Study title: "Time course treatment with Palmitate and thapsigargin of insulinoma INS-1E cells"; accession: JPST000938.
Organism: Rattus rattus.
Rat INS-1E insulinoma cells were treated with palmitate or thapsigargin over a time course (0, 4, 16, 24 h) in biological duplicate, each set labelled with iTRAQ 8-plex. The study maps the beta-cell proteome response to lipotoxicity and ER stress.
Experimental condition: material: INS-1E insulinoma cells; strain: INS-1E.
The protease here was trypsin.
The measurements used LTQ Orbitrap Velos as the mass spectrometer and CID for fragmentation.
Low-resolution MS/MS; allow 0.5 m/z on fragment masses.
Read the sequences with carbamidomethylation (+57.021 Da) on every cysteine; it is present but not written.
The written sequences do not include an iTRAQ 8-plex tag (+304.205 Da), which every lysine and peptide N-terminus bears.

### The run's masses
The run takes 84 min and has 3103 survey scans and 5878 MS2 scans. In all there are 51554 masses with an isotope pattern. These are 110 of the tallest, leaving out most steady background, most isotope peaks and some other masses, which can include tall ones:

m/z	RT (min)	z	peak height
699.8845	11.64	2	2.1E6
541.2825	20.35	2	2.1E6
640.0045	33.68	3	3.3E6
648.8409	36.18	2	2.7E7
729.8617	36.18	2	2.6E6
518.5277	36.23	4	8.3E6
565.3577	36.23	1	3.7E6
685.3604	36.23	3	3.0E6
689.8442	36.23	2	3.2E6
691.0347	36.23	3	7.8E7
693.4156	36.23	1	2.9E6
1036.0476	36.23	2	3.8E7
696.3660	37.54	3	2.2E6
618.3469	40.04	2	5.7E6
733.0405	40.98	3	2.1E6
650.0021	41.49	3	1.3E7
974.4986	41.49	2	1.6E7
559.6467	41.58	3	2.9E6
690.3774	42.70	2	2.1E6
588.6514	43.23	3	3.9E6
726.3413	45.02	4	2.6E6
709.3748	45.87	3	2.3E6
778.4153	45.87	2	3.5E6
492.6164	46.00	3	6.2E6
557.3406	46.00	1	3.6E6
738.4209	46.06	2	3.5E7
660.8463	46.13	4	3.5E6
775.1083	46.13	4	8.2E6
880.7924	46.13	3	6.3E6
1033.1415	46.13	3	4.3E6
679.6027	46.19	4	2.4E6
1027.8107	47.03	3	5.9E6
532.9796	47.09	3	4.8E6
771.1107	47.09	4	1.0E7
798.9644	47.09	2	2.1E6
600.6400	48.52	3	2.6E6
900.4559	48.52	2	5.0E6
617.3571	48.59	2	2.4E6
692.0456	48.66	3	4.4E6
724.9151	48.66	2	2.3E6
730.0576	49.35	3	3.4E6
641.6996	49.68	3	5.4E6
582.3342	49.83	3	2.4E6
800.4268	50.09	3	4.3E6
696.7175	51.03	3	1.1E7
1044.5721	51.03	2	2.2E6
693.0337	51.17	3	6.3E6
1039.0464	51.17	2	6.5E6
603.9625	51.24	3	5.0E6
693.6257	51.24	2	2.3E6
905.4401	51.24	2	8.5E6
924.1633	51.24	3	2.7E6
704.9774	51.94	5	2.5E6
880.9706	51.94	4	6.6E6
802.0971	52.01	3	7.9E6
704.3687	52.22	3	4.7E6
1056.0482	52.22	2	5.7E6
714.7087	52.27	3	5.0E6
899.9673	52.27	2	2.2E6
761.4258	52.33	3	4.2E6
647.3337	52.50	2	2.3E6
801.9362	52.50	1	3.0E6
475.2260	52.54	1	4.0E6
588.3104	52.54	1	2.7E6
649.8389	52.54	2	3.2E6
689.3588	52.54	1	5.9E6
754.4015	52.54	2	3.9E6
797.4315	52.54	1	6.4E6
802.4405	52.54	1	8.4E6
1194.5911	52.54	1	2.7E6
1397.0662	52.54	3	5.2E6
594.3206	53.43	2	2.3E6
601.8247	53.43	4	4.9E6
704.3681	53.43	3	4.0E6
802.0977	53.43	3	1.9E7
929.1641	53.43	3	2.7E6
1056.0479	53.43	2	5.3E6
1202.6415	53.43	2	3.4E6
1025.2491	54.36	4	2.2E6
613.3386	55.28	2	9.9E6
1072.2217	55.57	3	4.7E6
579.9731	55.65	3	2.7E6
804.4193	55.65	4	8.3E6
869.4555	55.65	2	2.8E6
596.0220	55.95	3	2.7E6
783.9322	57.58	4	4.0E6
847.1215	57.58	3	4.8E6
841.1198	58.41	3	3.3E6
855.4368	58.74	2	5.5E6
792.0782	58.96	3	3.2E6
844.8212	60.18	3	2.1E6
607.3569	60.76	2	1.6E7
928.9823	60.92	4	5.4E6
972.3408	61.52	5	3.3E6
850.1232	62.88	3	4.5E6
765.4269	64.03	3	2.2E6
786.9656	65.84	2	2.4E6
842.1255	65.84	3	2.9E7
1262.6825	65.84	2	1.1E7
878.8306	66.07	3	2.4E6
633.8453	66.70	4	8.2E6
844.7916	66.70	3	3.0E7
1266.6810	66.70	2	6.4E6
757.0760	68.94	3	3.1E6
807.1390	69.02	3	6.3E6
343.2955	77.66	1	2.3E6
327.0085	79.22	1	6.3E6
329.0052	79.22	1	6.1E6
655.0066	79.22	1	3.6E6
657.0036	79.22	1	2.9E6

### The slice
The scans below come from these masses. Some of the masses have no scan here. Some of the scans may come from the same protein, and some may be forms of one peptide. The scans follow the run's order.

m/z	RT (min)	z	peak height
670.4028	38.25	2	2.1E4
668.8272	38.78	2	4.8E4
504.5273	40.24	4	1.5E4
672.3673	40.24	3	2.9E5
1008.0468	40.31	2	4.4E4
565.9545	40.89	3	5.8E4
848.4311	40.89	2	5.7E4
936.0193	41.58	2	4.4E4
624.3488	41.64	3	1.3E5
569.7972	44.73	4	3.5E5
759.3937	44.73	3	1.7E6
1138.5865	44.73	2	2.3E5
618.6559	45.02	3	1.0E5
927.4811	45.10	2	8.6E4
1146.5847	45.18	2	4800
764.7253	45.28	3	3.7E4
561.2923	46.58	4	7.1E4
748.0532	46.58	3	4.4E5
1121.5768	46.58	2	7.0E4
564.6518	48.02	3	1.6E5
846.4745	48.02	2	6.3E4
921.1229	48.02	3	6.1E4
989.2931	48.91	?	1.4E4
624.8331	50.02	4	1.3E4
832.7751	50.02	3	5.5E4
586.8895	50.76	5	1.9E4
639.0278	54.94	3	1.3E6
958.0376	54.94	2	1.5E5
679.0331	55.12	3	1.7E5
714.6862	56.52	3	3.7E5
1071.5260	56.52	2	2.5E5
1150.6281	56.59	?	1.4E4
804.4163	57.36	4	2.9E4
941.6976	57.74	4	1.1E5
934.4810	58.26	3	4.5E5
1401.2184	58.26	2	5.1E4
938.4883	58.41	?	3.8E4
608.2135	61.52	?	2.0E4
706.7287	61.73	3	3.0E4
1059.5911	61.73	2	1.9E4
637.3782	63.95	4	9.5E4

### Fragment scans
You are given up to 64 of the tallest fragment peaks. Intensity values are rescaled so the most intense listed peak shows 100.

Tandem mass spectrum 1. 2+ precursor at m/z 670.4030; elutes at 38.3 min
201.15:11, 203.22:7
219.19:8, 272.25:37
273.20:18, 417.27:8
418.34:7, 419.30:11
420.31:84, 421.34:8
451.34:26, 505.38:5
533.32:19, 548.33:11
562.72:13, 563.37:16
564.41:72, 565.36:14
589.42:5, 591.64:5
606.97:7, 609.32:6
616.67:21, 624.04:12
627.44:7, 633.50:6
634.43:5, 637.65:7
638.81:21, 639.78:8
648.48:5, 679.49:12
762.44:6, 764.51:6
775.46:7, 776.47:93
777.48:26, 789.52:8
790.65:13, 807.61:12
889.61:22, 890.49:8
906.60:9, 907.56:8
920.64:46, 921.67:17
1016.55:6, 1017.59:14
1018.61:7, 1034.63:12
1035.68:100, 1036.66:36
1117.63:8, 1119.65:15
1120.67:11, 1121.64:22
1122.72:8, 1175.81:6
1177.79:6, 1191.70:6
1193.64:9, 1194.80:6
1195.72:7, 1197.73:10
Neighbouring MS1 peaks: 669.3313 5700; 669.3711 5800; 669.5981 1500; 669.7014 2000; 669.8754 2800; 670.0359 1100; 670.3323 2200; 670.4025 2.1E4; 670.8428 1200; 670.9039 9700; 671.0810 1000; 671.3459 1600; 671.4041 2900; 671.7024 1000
Fragment assignments: no assignments
Matches: no confident match

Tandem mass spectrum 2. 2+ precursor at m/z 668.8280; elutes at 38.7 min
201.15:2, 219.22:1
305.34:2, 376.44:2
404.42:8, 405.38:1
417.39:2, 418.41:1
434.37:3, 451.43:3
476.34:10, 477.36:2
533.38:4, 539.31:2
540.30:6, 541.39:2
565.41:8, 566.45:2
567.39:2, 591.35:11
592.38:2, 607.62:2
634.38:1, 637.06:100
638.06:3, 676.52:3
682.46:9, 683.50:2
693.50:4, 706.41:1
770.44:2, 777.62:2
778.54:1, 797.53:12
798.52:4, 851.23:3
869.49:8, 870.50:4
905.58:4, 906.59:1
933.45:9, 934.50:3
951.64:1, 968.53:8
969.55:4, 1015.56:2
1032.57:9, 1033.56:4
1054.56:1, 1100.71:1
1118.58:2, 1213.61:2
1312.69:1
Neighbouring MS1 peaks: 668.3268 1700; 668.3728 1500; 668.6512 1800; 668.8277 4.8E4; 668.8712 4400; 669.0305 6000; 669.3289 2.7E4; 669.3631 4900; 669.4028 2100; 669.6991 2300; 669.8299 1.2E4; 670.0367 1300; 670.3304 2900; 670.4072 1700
Fragment assignments: y2-NH3 (305.34), b1 (404.42), b1 13C (405.38), a2 (539.31), y4 (540.30), y4 13C (541.39), b2 (567.39), b3 (682.46), b3 13C (683.50), b4 (797.53), b4 13C (798.52), y7 (933.45), y7 13C (934.50), b6 (1015.56)
Matches:
* VYDDM[Oxidation]AFR, probability 99%
Source protein: CLPTM1 regulator of GABA type A receptor forward trafficking (Clptm1, A0ABK0M049, Rattus norvegicus)

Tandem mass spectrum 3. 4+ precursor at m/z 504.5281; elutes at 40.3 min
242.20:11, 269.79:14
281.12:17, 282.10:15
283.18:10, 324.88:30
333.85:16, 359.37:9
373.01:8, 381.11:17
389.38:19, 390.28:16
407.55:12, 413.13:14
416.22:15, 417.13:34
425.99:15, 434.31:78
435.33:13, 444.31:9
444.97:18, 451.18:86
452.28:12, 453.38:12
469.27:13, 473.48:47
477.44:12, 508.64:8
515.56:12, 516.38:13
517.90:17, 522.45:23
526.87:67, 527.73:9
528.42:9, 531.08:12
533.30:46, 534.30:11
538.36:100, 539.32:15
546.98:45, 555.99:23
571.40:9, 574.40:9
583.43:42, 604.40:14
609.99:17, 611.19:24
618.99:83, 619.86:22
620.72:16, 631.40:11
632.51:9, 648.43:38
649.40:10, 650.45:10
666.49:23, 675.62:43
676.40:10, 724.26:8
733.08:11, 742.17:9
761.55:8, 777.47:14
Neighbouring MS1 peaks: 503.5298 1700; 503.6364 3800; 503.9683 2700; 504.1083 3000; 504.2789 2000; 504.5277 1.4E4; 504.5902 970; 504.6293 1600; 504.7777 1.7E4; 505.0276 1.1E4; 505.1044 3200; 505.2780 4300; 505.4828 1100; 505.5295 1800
Fragment assignments: b1 (434.31), b1 13C (435.33), y1 (451.18), y1 13C (452.28), b6^2 (526.87), b2 (533.30), b2 13C (534.30), y2 (538.36), y2 13C (539.32), y7^2 (555.99), b7^2 (583.43), b8^2 (618.99), b3 (648.43), b3 13C (649.40), y3 (666.49), b9^2 (675.62), y10^2 (742.17), b4 (777.47)
Matches:
* EVDEQM[Oxidation]LAIQSK, probability 99%
Source protein: Tubulin beta-3 chain (Tubb3, Q4QRB4, Rattus norvegicus)

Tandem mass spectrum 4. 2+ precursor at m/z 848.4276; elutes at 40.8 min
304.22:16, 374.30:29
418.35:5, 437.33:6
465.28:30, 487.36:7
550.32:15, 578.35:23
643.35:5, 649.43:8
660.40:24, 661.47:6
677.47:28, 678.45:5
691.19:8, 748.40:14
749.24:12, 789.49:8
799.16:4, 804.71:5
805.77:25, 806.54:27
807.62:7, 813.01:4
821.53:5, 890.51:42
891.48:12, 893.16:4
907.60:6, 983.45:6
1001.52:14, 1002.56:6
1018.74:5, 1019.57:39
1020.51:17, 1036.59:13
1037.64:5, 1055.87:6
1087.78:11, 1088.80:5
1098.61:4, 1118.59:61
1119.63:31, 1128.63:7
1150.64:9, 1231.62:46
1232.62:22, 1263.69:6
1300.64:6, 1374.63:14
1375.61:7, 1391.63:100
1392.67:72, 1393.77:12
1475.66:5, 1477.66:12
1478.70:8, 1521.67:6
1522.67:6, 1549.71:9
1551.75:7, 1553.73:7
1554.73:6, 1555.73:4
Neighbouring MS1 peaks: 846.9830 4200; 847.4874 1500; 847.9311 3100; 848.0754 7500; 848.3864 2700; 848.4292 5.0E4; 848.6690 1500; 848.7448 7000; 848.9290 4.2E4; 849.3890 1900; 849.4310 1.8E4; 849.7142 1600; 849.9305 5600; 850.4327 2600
Fragment assignments: y2 (304.22), a1 (437.33), b1 (465.28), a2 (550.32), b2 (578.35), y5-NH3 (643.35), a3 (649.43), y5 (660.40), y5 13C (661.47), b3 (677.47), b3 13C (678.45), b4 (806.54), b4 13C (807.62), y7 (890.51), y7 13C (891.48), b5 (907.60), y8-H2O (1001.52), y8 (1019.57), y8 13C (1020.51), b6 (1036.59), b6 13C (1037.64), y9 (1118.59), y9 13C (1119.63), b7 (1150.64), y10 (1231.62), y10 13C (1232.62), b8 (1263.69), b10 (1521.67), b10 13C (1522.67)
Matches:
* CIVETENLEER, probability 99%
Source protein: Son of sevenless homolog 1 (Drosophila) (Sos1, A6H9Q3, Rattus norvegicus)

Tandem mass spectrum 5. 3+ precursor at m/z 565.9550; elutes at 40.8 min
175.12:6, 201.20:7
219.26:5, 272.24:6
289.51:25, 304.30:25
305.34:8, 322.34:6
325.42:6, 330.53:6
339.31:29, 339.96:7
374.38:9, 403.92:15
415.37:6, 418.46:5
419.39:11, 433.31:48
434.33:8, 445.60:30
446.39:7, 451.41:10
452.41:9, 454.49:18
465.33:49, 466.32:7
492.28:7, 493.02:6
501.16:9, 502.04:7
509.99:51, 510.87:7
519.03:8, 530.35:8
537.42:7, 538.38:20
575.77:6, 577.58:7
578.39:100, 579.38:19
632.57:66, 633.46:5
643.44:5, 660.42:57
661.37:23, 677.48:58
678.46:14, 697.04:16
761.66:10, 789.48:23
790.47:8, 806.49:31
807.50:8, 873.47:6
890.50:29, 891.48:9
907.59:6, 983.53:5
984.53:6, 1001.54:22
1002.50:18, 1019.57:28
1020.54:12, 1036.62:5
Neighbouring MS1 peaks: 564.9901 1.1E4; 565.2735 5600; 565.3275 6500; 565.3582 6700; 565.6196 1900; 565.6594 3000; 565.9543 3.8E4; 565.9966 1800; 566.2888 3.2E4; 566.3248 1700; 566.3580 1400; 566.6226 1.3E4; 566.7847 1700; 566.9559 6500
Same neutral mass as scan 4, in a different charge state and at about the same time. The peaks in common include scan 4's b3, b4, b5, b6, y2, y5, y7 and y8.
Fragment assignments: y1 (175.12), y2 (304.30), b3^2 (339.31), b4^2 (403.92), y3-H2O (415.37), y3 (433.31), y3 13C (434.33), y7^2 or b5-H2O^2 (445.60), b5^2 (454.49), b1 (465.33), b1 13C (466.32), b6-H2O^2 or y8^2 (509.99), b6^2 (519.03), b2 (578.39), b2 13C (579.38), b8^2 (632.57), y5 (660.42), y5 13C (661.37), b3 (677.48), b3 13C (678.46), b9^2 (697.04), b10^2 (761.66), y6 (789.48), y6 13C (790.47), b4 (806.49), b4 13C (807.50), y7-NH3 (873.47), y7 (890.50), y7 13C (891.48), b5 (907.59), y8-H2O (1001.54), y8-H2O 13C (1002.50), y8 (1019.57), y8 13C (1020.54), b6 (1036.62)
Matches:
* CIVETENLEER, probability 99%
Source protein: Son of sevenless homolog 1 (Drosophila) (Sos1, A6H9Q3, Rattus norvegicus)

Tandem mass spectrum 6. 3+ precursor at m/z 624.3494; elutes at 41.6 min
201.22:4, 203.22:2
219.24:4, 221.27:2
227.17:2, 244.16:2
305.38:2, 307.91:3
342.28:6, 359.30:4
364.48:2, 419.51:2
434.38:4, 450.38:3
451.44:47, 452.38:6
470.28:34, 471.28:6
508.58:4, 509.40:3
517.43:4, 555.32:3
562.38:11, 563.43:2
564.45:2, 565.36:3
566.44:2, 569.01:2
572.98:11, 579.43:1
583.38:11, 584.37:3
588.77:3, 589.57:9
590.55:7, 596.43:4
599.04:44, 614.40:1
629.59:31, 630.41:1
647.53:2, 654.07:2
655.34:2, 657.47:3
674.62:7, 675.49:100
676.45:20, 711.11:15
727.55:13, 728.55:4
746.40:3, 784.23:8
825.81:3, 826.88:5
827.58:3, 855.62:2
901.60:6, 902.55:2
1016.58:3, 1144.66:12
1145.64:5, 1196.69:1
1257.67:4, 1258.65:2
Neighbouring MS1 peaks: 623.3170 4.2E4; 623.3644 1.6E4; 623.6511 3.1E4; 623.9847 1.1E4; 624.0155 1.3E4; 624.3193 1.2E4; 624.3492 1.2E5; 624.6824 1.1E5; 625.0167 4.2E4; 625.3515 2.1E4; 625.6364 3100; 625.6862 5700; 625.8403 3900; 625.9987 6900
Fragment assignments: y2^2 (307.91), y1 (451.44), y1 13C (452.38), b2 (562.38), b2 13C (563.43), b7^2 (572.98), y2-H2O (596.43), y7^2 (599.04), b8^2 (629.59), b3-H2O (657.47), b3 (675.49), b3 13C (676.45), b9^2 (711.11), y3 (727.55), y3 13C (728.55), y4 (855.62), b5 (901.60), b5 13C (902.55), b6 (1016.58), b7 (1144.66), b7 13C (1145.64), y7 (1196.69), b8 (1257.67), b8 13C (1258.65)
Matches:
* EQIPEDQLYK, probability 99%
Source protein: Plasma membrane calcium-transporting ATPase 3 (Atp2b3, Q64568, Rattus norvegicus)

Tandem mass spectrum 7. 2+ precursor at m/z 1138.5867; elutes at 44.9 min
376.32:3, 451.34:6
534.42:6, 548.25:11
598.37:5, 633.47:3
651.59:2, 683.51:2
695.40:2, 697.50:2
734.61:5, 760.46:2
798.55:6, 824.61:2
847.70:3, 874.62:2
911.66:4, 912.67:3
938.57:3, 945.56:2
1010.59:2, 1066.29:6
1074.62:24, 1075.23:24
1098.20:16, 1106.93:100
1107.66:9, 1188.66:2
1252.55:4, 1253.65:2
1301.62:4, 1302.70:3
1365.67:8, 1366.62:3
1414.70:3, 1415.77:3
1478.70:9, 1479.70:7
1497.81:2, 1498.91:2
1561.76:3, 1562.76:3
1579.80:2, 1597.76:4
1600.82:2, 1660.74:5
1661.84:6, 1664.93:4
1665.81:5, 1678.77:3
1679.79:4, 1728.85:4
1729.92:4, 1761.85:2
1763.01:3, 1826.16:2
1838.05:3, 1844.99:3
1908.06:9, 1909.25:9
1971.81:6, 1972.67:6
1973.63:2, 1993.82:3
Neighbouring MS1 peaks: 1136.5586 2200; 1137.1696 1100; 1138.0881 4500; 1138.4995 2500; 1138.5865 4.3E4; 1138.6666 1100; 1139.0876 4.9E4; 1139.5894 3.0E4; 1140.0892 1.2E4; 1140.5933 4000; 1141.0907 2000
Fragment assignments: b1 (376.32), y1 (451.34), b3 (548.25), y2 (598.37), b4 (695.40), y3 (697.50), y4 (798.55), y5 (911.66), y5 13C (912.67), b6 (938.57), b9 (1252.55), b9 13C (1253.65), b10 (1365.67), b10 13C (1366.62), b11 (1478.70), b11 13C (1479.70), b12-H2O (1561.76), b12 (1579.80), b13-H2O (1660.74), b13-NH3 (1661.84), b13 (1678.77), b13 13C (1679.79), y12 (1728.85), y12 13C (1729.92)
Matches:
* AGDM[Oxidation]ENAENILTVM[Oxidation]K, probability 99%
Source protein: a variant or close relative of Leucine-rich PPR motif-containing protein, mitochondrial (Lrpprc, Q5SGE0, Rattus norvegicus)

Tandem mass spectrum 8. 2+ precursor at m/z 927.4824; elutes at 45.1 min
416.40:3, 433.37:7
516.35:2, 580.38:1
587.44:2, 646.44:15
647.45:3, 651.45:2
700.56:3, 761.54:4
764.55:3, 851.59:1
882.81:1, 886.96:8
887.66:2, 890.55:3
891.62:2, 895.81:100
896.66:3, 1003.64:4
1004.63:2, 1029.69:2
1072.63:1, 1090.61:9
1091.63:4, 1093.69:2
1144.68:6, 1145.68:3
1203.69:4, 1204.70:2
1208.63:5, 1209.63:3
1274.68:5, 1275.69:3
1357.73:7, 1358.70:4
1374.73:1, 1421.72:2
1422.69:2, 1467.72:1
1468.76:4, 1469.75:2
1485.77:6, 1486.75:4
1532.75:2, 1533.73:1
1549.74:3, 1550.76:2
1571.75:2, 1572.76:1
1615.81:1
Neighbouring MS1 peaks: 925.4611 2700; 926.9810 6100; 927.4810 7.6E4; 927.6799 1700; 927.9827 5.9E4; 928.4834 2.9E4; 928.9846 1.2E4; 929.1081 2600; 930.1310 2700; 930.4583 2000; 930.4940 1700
Fragment assignments: y3 (416.40), b1 (433.37), b2 (580.38), y5 (646.44), y5 13C (647.45), b3 (651.45), y6 (761.54), b4 (764.55), b5 (851.59), y7 (890.55), y7 13C (891.62), y8 (1003.64), y8 13C (1004.63), y9-H2O (1072.63), y9 (1090.61), y9 13C (1091.63), b7 (1093.69), y10 (1203.69), y10 13C (1204.70), b8 (1208.63), b8 13C (1209.63), y11 (1274.68), y11 13C (1275.69)
Matches:
* QM[Oxidation]ALSLEDTELQR, probability 99%
Source protein: Rhotekin (Rtkn, Q6V7V2, Rattus norvegicus)

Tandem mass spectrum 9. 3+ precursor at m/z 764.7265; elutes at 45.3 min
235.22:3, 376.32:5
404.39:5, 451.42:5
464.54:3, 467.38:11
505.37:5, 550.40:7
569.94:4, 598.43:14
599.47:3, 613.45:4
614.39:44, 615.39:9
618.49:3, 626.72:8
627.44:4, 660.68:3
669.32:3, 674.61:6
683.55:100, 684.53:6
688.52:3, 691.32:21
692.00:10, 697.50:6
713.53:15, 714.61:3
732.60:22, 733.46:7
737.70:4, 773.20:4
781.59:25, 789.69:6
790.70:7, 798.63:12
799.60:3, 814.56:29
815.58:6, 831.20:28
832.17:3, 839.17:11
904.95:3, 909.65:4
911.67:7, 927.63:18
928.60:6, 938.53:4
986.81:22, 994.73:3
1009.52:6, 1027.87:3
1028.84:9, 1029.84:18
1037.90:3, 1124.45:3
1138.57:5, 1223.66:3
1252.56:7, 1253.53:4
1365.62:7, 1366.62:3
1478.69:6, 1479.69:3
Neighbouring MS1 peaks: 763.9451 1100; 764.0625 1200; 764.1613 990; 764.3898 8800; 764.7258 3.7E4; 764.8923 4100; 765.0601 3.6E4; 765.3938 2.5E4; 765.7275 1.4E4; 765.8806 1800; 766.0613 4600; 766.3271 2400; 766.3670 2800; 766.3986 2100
Against scan 7, this peptide measures about 16.00 Da heavier. The peaks in common include that scan's b1, b6, b9, b10, b11 and y1. Moved by the same mass: scan 7's y2 to 614.39, y3 to 713.53, y4 to 814.56, y5 to 927.63.
Fragment assignments: b1 (376.32), y1 (451.42), b7^2 (505.37), y2 (614.39), y2 13C (615.39), b9^2 (626.72), b10^2 (683.55), y3 (713.53), y3 13C (714.61), b12-H2O^2 (781.59), y4 (814.56), y4 13C (815.58), b13-H2O^2 (831.20), y5-H2O (909.65), y5 (927.63), y5 13C (928.60), b6 (938.53), b7 (1009.52), b8 (1138.57), b9 (1252.56), b9 13C (1253.53), b10 (1365.62), b10 13C (1366.62), b11 (1478.69), b11 13C (1479.69)
Matches:
* AGDM[Oxidation]ENAENILTVM[Dioxidation]K, probability 90%
Source protein: a variant or close relative of Leucine-rich PPR motif-containing protein, mitochondrial (Lrpprc, Q5SGE0, Rattus norvegicus)

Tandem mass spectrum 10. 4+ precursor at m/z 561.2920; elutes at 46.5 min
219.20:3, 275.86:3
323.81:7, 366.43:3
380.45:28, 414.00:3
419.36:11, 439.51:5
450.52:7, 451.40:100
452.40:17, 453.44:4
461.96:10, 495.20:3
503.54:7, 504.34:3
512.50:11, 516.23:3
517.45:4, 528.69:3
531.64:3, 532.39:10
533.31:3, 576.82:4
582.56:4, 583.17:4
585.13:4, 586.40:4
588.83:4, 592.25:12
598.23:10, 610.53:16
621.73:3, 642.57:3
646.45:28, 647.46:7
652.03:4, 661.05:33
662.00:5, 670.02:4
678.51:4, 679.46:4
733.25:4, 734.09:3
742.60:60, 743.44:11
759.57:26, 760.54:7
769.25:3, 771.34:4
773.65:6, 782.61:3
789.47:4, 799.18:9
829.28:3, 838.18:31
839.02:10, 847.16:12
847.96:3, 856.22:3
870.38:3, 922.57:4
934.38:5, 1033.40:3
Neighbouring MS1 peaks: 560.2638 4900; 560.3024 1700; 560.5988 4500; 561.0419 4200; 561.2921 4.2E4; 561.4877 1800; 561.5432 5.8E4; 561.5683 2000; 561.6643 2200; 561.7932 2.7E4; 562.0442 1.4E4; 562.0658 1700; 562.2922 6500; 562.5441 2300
Fragment assignments: b4^2 (380.45), b1 (419.36), y1 (451.40), y1 13C (452.40), b5^2 (461.96), b6^2 (512.50), b2 (532.39), b2 13C (533.31), y7^2 (610.53), b3 (646.45), b3 13C (647.46), y8^2 (661.05), y3 (679.46), y9^2 (742.60), b4 (759.57), b4 13C (760.54), y10^2 (799.18), b11-H2O^2 (838.18), b11^2 or y11-H2O^2 (847.16), b5 (922.57)
Matches:
* NINIYTYDDM[Oxidation]EVK, probability 99%
Source protein: Stathmin-2 (Stmn2, P21818, Rattus norvegicus)

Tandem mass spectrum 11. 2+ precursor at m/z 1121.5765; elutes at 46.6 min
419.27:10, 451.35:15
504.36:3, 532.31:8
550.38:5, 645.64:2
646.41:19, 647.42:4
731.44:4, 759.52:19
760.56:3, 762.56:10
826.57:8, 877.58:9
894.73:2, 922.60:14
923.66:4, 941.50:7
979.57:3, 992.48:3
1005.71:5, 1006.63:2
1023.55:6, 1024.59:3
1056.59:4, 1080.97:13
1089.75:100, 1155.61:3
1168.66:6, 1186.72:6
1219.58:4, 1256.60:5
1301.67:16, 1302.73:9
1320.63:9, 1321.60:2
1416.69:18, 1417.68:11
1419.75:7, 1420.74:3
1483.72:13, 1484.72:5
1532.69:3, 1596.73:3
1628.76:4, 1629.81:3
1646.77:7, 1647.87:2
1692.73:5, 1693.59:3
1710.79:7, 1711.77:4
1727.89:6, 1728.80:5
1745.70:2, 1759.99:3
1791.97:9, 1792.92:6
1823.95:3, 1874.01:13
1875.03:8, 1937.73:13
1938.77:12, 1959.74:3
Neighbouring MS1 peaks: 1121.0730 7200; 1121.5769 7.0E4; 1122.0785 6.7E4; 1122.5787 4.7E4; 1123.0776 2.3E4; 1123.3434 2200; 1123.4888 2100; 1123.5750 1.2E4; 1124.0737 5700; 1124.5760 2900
Same neutral mass as scan 10, in a different charge state and at about the same time. Shared peaks include that scan's b1, b2, b3, b4, b5 and y1.
Fragment assignments: b1 (419.27), y1 (451.35), a2 (504.36), b2 (532.31), y2 (550.38), b3 (646.41), b3 13C (647.42), a4 (731.44), b4 (759.52), b4 13C (760.56), y4 (826.57), b5 (922.60), b5 13C (923.66), y5 (941.50), b6-H2O (1005.71), b6 (1023.55), b6 13C (1024.59), y6 (1056.59), b7-H2O (1168.66), b7 (1186.72), y7 (1219.58), b8 (1301.67), b8 13C (1302.73), y8 (1320.63), y8 13C (1321.60), b9 (1416.69), b9 13C (1417.68), y9 (1483.72), y9 13C (1484.72), y10 (1596.73), y11 (1710.79), y11 13C (1711.77), b12 (1791.97), b12 13C (1792.92), y12 (1823.95)
Matches:
* NINIYTYDDM[Oxidation]EVK, probability 99%
Source protein: Stathmin-2 (Stmn2, P21818, Rattus norvegicus)

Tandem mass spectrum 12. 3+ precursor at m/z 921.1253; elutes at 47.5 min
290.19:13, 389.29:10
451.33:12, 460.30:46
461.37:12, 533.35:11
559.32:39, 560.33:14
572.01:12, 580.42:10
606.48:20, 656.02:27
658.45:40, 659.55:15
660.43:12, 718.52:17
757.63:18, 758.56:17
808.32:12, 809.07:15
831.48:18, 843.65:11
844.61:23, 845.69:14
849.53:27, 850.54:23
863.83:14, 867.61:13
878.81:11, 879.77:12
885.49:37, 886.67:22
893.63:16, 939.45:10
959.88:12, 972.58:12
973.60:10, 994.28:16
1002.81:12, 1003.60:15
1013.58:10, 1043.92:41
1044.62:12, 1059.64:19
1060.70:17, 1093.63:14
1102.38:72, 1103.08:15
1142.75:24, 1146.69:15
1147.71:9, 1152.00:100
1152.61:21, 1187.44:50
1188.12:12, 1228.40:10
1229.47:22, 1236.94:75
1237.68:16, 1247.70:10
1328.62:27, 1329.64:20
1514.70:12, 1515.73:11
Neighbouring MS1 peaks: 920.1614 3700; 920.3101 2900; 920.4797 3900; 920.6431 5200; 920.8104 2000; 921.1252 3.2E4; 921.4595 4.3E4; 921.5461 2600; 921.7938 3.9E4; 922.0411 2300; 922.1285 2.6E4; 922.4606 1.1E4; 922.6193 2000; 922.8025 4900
Fragment assignments: y2 (290.19), y3 (389.29), y4 (460.30), y4 13C (461.37), y5 (559.32), y5 13C (560.33), b2 (580.42), y6 (658.45), y6 13C (659.55), y7 (757.63), b12^2 (808.32), y8 (844.61), y8 13C (845.69), b5 (885.49), b5 13C (886.67), y18^2 (939.45), b15^2 (959.88), y9 (972.58), b6 (1013.58), b17-H2O^2 (1043.92), y10 (1059.64), b18^2 (1102.38), b7 or b19-H2O^2 (1142.75), y11 (1146.69), y11 13C (1147.71), b19^2 (1152.00), b20^2 (1187.44), b8 (1229.47), b21^2 (1236.94), y12 (1247.70), b9 (1328.62), b9 13C (1329.64), b11 (1514.70), b11 13C (1515.73)
Matches:
* QM[Oxidation]ASFQESVGETSSQSVVVAVDR, probability 99%
Source protein: Brefeldin A-inhibited guanine nucleotide-exchange protein 2 (Arfgef2, Q7TSU1, Rattus norvegicus)

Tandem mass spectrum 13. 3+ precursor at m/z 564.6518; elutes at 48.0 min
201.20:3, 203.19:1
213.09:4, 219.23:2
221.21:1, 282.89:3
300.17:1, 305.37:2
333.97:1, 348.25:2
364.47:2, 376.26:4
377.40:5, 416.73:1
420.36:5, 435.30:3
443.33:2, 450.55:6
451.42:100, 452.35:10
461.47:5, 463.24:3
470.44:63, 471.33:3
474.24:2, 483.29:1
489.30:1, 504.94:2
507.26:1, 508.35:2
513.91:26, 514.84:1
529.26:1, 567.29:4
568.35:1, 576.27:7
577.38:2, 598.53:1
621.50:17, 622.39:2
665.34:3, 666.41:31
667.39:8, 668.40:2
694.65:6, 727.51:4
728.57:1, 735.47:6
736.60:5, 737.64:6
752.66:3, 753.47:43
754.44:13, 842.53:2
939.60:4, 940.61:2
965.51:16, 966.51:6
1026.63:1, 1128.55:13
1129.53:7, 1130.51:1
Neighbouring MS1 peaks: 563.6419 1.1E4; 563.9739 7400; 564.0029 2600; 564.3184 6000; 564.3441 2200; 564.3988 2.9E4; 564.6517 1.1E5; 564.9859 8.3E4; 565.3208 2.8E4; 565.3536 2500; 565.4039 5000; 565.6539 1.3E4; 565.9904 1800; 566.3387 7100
Fragment assignments: y2^2 (282.89), b4^2 (377.40), b1 (420.36), y1 (451.42), y1 13C (452.35), y5-H2O^2 (461.47), y5^2 (470.44), b6-H2O^2 (474.24), y6^2 (513.91), b2 (567.29), b2 13C (568.35), b8^2 (621.50), b3 (666.41), b3 13C (667.39), y3 (727.51), y3 13C (728.57), b4-H2O (735.47), b4 (753.47), b4 13C (754.44), y4 (842.53), y5 (939.60), y5 13C (940.61), b6 (965.51), b6 13C (966.51), y6 (1026.63), b7 (1128.55), b7 13C (1129.53)
Matches:
* DFVSPDYLK, probability 99%
Source protein: Glycerophosphodiester phosphodiesterase 1 (Gde1, Q9JL55, Rattus norvegicus)

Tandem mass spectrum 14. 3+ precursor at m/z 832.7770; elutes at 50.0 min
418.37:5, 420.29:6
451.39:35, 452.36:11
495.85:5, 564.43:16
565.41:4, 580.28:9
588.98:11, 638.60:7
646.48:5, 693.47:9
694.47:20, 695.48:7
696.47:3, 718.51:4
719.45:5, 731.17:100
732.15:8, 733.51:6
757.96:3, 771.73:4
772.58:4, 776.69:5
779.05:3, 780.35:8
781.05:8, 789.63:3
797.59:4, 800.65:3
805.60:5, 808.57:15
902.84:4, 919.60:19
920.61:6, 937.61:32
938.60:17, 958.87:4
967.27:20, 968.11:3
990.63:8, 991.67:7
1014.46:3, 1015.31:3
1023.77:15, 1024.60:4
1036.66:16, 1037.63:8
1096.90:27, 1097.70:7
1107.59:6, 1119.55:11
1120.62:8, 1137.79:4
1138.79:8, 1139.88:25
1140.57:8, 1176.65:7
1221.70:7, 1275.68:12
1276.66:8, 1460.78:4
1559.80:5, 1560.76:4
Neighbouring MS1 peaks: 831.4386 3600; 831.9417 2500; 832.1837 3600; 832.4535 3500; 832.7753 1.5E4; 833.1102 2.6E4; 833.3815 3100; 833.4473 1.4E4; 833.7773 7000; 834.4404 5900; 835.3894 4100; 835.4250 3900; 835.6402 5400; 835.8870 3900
Fragment assignments: y1 (451.39), y2 (564.43), y2 13C (565.41), b2 or b8-H2O^2 (580.28), b8^2 (588.98), b9^2 (638.60), y3 (693.47), b3 (694.47), b11^2 (731.17), b12^2 or y12-H2O^2 (780.35), y12^2 (789.63), y4 (808.57), b5 (919.60), y5 (937.61), y5 13C (938.60), b15^2 (967.27), b6 (990.63), b16^2 (1023.77), y6 (1036.66), y6 13C (1037.63), y7 (1107.59), b7 (1119.55), b7 13C (1120.62), b8 (1176.65), y8 (1221.70), b9 (1275.68), b9 13C (1276.66), b11 (1460.78), b12 (1559.80), b12 13C (1560.76)
Matches:
* FQNPQAEGVNAVEDEIK, probability 99%
Source protein: AP2-associated protein kinase 1 (Aak1, P0C1X8, Rattus norvegicus)

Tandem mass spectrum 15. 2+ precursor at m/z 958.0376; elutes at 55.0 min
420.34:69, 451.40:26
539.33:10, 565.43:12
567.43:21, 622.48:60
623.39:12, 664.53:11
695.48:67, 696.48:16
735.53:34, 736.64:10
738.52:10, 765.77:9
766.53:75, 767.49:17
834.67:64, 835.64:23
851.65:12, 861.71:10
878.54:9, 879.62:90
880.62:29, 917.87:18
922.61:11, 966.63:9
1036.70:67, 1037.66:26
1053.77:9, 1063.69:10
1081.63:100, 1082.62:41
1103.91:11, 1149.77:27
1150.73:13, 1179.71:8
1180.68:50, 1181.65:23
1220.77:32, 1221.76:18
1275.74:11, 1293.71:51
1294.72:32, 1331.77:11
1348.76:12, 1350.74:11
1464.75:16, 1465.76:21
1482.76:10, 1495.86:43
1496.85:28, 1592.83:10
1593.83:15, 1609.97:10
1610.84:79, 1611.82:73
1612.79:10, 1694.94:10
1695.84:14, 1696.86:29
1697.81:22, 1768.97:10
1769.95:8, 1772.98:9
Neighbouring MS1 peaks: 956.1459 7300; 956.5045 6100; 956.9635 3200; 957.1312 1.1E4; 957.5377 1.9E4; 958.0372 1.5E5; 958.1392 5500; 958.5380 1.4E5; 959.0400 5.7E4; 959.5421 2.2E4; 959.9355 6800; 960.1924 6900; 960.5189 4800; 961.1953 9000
Fragment assignments: b1 (420.34), y1 (451.40), a2 (539.33), y2 (565.43), b2 (567.43), y3 (622.48), y3 13C (623.39), b3 (695.48), b3 13C (696.48), y4 (735.53), y4 13C (736.64), a4 (738.52), b4 (766.53), b4 13C (767.49), y5 (834.67), y5 13C (835.64), a5 (851.65), b5 (879.62), b5 13C (880.62), b6 (966.63), y7 (1036.70), y7 13C (1037.66), b7-H2O (1063.69), b7 (1081.63), b7 13C (1082.62), y8 (1149.77), y8 13C (1150.73), b8 (1180.68), b8 13C (1181.65), y9 (1220.77), y9 13C (1221.76), b9-H2O (1275.74), b9 (1293.71), b9 13C (1294.72), y10 (1348.76), b10 (1350.74), b11 (1464.75), y11 (1495.86), y11 13C (1496.85)
Matches:
* DFQAISDVIGNK, probability 99%
Source protein: REST corepressor 1 (Predicted), isoform CRA_b (Rcor1_predicted, A6KBP7, Rattus norvegicus)

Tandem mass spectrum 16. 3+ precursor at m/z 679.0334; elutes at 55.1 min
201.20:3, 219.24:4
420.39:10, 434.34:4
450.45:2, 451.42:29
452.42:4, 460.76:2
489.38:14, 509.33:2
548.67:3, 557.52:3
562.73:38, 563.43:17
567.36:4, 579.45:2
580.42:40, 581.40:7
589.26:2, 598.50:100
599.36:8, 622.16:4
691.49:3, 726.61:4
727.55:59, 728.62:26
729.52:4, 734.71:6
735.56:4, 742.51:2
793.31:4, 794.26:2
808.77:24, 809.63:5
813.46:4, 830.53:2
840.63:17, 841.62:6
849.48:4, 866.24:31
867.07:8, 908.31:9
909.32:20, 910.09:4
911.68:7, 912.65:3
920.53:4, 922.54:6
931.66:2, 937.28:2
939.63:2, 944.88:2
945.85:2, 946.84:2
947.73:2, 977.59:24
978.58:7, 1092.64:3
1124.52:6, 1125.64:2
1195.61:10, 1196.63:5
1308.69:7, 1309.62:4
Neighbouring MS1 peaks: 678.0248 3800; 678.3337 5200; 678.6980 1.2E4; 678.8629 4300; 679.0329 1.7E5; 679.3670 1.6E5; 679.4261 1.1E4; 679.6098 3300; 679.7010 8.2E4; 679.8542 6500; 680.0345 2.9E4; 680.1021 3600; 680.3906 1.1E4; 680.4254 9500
Fragment assignments: y1 (451.42), y1 13C (452.42), b8^2 (489.38), b9^2 (562.73), y2 (580.42), y2 13C (581.40), b10^2 (598.50), y3 (727.55), y4 (840.63), y4 13C (841.62), b6 (849.48), y5 (911.68), y5 13C (912.65), b7 (920.53), b8 (977.59), b8 13C (978.58), b9 (1124.52), b9 13C (1125.64), b10 (1195.61), b10 13C (1196.63), b11 (1308.69), b11 13C (1309.62)
Matches:
* ESAAADAGFALFEK, probability 99%
Source protein: RNA-binding protein 5 (Rbm5, B2GV05, Rattus norvegicus)

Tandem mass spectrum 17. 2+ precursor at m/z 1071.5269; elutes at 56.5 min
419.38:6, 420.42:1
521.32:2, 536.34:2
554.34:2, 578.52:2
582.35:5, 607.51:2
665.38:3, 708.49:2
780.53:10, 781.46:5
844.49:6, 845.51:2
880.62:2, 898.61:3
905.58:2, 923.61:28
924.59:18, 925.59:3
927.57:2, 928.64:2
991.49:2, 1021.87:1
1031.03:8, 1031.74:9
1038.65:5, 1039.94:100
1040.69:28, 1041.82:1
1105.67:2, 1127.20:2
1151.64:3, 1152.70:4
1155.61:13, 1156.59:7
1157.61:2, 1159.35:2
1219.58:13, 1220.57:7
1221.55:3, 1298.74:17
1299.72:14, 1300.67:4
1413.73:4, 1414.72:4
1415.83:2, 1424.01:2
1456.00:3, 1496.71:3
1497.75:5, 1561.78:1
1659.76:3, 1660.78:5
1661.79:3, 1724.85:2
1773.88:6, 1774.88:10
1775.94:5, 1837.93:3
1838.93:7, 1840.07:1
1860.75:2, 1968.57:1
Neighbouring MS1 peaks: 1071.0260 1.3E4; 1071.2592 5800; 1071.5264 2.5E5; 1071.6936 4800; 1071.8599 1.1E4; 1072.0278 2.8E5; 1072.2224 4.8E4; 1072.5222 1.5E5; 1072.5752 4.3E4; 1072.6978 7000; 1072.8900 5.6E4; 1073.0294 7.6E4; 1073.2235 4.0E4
Fragment assignments: b1 (419.38), b1 13C (420.42), b2 (582.35), y5 (607.51), y6 (708.49), b4 (844.49), b4 13C (845.51), y8-H2O (905.58), y8 (923.61), y8 13C (924.59), y9 (1038.65), y10 (1151.64), b7 (1219.58), b7 13C (1220.57), y11 (1298.74), y11 13C (1299.72), y12 (1413.73), y12 13C (1414.72), b13-NH3 (1837.93)
Matches:
* NYM[Oxidation]DFLDSQTATFIR, probability 99%
Source protein: Elongator complex protein 1 (Elp1, Q8VHU4, Rattus norvegicus)

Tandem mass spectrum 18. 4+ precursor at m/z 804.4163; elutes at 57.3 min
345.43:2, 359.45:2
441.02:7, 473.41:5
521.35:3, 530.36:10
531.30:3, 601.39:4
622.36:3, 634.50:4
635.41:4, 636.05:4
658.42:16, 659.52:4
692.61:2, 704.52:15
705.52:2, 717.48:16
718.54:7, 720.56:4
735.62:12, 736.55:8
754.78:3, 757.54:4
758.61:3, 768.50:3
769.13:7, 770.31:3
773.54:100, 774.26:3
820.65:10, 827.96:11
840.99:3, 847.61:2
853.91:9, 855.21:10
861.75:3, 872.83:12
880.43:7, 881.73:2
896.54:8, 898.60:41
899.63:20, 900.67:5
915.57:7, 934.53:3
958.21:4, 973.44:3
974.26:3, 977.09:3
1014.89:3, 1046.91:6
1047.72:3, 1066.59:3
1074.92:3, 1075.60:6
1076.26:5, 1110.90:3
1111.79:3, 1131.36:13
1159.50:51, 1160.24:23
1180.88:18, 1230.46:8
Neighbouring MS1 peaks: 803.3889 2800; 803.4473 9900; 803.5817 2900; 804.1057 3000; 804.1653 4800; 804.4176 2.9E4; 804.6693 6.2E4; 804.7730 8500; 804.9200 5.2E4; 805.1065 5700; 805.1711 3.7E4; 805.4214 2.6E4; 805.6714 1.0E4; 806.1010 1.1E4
Fragment assignments: b2 (521.35), y5 (622.36), b3 (634.50), b4-H2O or y16^3 (717.48), b4 (735.62), y18^3 (773.54), y20-H2O^3 (855.21), b13^2 (872.83), b5-H2O (880.43), b5 (898.60), b7 (1066.59), y18^2 (1159.50)
Matches:
* TDITYPAGFM[Oxidation]DVISIDKTGENFR, probability 99%
Source protein: Small ribosomal subunit protein eS4 (Rps4x, P62703, Rattus norvegicus)

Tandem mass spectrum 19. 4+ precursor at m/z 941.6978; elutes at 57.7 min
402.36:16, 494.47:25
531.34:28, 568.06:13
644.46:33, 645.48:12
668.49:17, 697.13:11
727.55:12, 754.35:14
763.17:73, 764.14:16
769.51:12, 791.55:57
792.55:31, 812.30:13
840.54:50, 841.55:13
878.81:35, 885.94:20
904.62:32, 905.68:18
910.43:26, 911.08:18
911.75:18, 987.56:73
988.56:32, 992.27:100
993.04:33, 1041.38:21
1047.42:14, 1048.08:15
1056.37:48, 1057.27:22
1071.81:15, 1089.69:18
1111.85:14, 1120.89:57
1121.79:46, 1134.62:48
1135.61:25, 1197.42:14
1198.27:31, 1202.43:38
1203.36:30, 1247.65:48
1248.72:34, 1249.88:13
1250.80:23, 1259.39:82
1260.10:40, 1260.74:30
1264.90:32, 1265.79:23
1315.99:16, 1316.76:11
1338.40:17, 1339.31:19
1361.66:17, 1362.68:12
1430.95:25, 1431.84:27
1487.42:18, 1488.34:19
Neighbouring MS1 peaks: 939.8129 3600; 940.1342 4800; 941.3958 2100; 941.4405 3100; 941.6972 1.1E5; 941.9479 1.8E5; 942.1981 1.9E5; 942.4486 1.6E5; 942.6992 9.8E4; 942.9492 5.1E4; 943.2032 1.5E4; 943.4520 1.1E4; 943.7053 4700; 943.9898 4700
Fragment assignments: y3 (402.36), b6^2 (494.47), y4 (531.34), y5 (644.46), y5 13C (645.48), b3 (668.49), b4 (769.51), b5 (840.54), b5 13C (841.55), b6 (987.56), b6 13C (988.56), y16^2 (992.27), y17^2 (1056.37), y18^2 or b16^2 (1120.89), b7 (1134.62), b7 13C (1135.61), y19^2 (1202.43), b8 (1247.65), b8 13C (1248.72), y20^2 (1259.39), y21^2 (1315.99), b9 (1361.66), b9 13C (1362.68)
Matches:
* SFETAM[Oxidation]FINYEQVNMDDRFGQIM[Dioxidation]IENLR, probability 55%
* SFETAM[Oxidation]FINYEQVNM[Dioxidation]DDRFGQIMIENLR, probability 30%
Same sequence; the site is what is uncertain.
Source protein: Leucine carboxyl methyltransferase 1 (Lcmt1, Q6P4Z6, Rattus norvegicus)

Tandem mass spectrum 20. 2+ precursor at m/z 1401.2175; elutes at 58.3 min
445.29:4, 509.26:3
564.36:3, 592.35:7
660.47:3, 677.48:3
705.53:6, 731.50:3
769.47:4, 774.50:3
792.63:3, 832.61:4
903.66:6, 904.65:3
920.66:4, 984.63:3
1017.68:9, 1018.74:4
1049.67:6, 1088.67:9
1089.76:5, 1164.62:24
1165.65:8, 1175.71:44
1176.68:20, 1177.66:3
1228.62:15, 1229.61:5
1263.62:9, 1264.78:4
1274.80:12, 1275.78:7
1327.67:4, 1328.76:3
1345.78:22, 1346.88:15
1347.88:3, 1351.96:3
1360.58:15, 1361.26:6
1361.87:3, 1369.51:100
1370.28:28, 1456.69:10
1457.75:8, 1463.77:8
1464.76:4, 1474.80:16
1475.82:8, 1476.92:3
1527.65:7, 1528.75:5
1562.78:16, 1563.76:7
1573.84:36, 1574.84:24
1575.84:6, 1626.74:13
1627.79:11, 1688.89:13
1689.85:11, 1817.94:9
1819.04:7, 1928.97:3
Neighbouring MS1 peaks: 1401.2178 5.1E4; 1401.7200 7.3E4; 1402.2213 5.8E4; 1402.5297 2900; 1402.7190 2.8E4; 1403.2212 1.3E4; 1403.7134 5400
Fragment assignments: b2 (509.26), y6 (660.47), y7 (731.50), b4 (769.47), y8 (832.61), y9 (903.66), y9 13C (904.65), b6 (984.63), y10 (1017.68), y10 13C (1018.74), y11 (1088.67), y11 13C (1089.76), y12 (1175.71), y12 13C (1176.68), b8 (1228.62), b8 13C (1229.61), y13 (1274.80), y13 13C (1275.78), b9 (1327.67), y14 (1345.78), y14 13C (1346.88), b10 (1456.69), y15 (1474.80), y15 13C (1475.82), b11 (1527.65), b11 13C (1528.75), y16 (1573.84), y16 13C (1574.84), b12 (1626.74), b12 13C (1627.79), y17 (1688.89), y17 13C (1689.85), y18 (1817.94), y18 13C (1819.04), y19-NH3 (1928.97)
Matches:
* GM[Oxidation]FLSQEDVEAVSANATAATTVLR, probability 99%
Source protein: REST corepressor 1 (Predicted), isoform CRA_b (Rcor1_predicted, A6KBP7, Rattus norvegicus)

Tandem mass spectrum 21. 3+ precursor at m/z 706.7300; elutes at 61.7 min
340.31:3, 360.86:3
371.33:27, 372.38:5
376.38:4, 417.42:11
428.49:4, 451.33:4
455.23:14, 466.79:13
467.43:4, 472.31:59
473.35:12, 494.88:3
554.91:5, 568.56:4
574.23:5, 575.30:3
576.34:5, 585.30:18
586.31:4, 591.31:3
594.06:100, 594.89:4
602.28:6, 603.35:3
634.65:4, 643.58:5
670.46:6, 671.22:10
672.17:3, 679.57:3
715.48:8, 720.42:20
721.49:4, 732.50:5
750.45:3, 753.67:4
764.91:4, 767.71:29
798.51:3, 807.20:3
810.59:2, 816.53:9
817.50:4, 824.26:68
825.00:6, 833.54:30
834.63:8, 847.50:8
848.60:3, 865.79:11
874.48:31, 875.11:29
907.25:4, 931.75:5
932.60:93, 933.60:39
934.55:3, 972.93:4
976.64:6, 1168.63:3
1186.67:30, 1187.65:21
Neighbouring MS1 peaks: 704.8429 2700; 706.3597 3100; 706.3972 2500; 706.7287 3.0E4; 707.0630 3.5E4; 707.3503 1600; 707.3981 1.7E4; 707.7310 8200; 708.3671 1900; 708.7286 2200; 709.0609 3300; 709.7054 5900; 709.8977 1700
Fragment assignments: y3 (371.33), y3 13C (372.38), b1 (376.38), b5^2 (417.42), y4-NH3 (455.23), b6^2 (466.79), y4 (472.31), y4 13C (473.35), y5 or y10-NH3^2 (585.30), b3 (591.31), y10^2 (594.06), y11^2 (643.58), y6-NH3 (715.48), b4 (720.42), b4 13C (721.49), y6 (732.50), b11^2 (767.71), b5-NH3 (816.53), b5-NH3 13C (817.50), b12^2 (824.26), b5 (833.54), b5 13C (834.63), y7 (847.50), y7 13C (848.60), b13-H2O^2 (865.79), b13^2 (874.48), b6 (932.60), b6 13C (933.60), y8 (976.64), y10-H2O (1168.63), y10 (1186.67), y10 13C (1187.65)
Matches:
* ASQELVPIEDFITPVR, probability 99%
Source protein: Large ribosomal subunit protein mL40 (Mrpl40, P83565, Rattus norvegicus)

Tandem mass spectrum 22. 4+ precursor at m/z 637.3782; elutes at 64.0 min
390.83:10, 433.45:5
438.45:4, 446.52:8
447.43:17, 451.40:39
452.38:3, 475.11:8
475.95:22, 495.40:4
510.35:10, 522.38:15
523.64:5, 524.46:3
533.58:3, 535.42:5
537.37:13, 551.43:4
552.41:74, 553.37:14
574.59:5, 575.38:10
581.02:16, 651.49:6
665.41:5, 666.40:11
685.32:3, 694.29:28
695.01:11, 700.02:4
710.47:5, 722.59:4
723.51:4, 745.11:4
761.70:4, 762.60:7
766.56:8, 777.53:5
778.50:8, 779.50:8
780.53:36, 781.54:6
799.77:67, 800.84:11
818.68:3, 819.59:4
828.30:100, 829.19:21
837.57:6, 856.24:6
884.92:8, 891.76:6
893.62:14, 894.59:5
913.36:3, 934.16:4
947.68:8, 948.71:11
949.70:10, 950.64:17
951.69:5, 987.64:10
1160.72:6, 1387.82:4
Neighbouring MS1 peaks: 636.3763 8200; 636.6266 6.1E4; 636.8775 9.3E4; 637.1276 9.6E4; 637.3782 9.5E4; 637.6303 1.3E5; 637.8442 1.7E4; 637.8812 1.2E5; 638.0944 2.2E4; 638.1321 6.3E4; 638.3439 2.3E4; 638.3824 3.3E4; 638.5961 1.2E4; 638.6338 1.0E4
Fragment assignments: y1-H2O (433.45), y5^2 (446.52), y1 (451.40), y1 13C (452.38), y2-NH3 (535.42), y2 (552.41), y2 13C (553.37), y8^2 (581.02), b7^2 (665.41), b8^2 (694.29), y4 (778.50), b10^2 (799.77), b11^2 (828.30), b12^2 (884.92), y5 (891.76), y6 (948.71), y8 (1160.72)
Matches:
* GDTGVKYGLVGLEPTK, probability 99%
Source protein: SPRY domain-containing protein 4 (Spryd4, Q4FZT8, Rattus norvegicus)

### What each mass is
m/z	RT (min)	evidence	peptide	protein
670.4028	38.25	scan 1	no label	-
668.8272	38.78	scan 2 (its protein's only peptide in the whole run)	VYDDM[Oxidation]AFR	Clptm1 (rests on one peptide)
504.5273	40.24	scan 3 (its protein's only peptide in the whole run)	EVDEQM[Oxidation]LAIQSK	Tubb3 (rests on one peptide)
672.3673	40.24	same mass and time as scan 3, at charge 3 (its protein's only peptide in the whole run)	EVDEQM[Oxidation]LAIQSK	Tubb3 (rests on one peptide)
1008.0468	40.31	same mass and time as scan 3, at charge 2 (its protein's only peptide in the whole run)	EVDEQM[Oxidation]LAIQSK	Tubb3 (rests on one peptide)
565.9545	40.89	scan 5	CIVETENLEER	Sos1
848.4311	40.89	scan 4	CIVETENLEER	Sos1
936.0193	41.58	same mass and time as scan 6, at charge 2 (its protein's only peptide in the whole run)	EQIPEDQLYK	Atp2b3 (rests on one peptide)
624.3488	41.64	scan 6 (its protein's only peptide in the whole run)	EQIPEDQLYK	Atp2b3 (rests on one peptide)
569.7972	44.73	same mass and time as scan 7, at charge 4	AGDM[Oxidation]ENAENILTVM[Oxidation]K	a variant or close relative of Lrpprc
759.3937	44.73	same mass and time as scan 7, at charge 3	AGDM[Oxidation]ENAENILTVM[Oxidation]K	a variant or close relative of Lrpprc
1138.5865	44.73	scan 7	AGDM[Oxidation]ENAENILTVM[Oxidation]K	a variant or close relative of Lrpprc
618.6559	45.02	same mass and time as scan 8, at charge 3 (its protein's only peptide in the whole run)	QM[Oxidation]ALSLEDTELQR	Rtkn (rests on one peptide)
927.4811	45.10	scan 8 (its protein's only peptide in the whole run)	QM[Oxidation]ALSLEDTELQR	Rtkn (rests on one peptide)
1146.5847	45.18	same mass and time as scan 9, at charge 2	AGDM[Oxidation]ENAENILTVM[Dioxidation]K	a variant or close relative of Lrpprc
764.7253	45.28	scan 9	AGDM[Oxidation]ENAENILTVM[Dioxidation]K	a variant or close relative of Lrpprc
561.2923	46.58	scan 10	NINIYTYDDM[Oxidation]EVK	Stmn2
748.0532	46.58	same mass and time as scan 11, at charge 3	NINIYTYDDM[Oxidation]EVK	Stmn2
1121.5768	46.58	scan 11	NINIYTYDDM[Oxidation]EVK	Stmn2
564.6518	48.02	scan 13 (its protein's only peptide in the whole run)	DFVSPDYLK	Gde1 (rests on one peptide)
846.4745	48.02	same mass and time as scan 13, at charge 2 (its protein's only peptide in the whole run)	DFVSPDYLK	Gde1 (rests on one peptide)
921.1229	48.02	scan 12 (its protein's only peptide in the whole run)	QM[Oxidation]ASFQESVGETSSQSVVVAVDR	Arfgef2 (rests on one peptide)
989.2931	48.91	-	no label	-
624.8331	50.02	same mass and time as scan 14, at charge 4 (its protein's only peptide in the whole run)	FQNPQAEGVNAVEDEIK	Aak1 (rests on one peptide)
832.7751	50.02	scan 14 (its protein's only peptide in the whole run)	FQNPQAEGVNAVEDEIK	Aak1 (rests on one peptide)
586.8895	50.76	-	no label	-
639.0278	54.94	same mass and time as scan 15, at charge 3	DFQAISDVIGNK	REST corepressor 1 (Predicted), isoform CRA_b (A6KBP7)
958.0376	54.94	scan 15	DFQAISDVIGNK	REST corepressor 1 (Predicted), isoform CRA_b (A6KBP7)
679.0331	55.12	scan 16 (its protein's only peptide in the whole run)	ESAAADAGFALFEK	Rbm5 (rests on one peptide)
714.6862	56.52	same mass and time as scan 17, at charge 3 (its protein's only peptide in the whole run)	NYM[Oxidation]DFLDSQTATFIR	Elp1 (rests on one peptide)
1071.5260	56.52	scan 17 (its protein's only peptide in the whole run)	NYM[Oxidation]DFLDSQTATFIR	Elp1 (rests on one peptide)
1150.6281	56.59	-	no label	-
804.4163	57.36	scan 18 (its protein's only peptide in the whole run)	TDITYPAGFM[Oxidation]DVISIDKTGENFR	Rps4x (rests on one peptide)
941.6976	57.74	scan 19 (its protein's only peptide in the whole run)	SFETAM[Oxidation]FINYEQVNMDDRFGQIM[Dioxidation]IENLR (site uncertain)	Lcmt1 (rests on one peptide)
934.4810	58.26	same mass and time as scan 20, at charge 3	GM[Oxidation]FLSQEDVEAVSANATAATTVLR	REST corepressor 1 (Predicted), isoform CRA_b (A6KBP7)
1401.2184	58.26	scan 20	GM[Oxidation]FLSQEDVEAVSANATAATTVLR	REST corepressor 1 (Predicted), isoform CRA_b (A6KBP7)
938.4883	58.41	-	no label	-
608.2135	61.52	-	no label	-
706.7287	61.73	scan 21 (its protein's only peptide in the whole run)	ASQELVPIEDFITPVR	Mrpl40 (rests on one peptide)
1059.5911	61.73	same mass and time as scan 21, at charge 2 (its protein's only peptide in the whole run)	ASQELVPIEDFITPVR	Mrpl40 (rests on one peptide)
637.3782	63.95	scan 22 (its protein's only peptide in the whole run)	GDTGVKYGLVGLEPTK	Spryd4 (rests on one peptide)

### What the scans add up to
- Scans 15 and 20: 2 peptides of REST corepressor 1 (Predicted), isoform CRA_b (Rcor1_predicted, A6KBP7, Rattus norvegicus). These scans cover residues 212-235 and 300-311 of its 501 residues.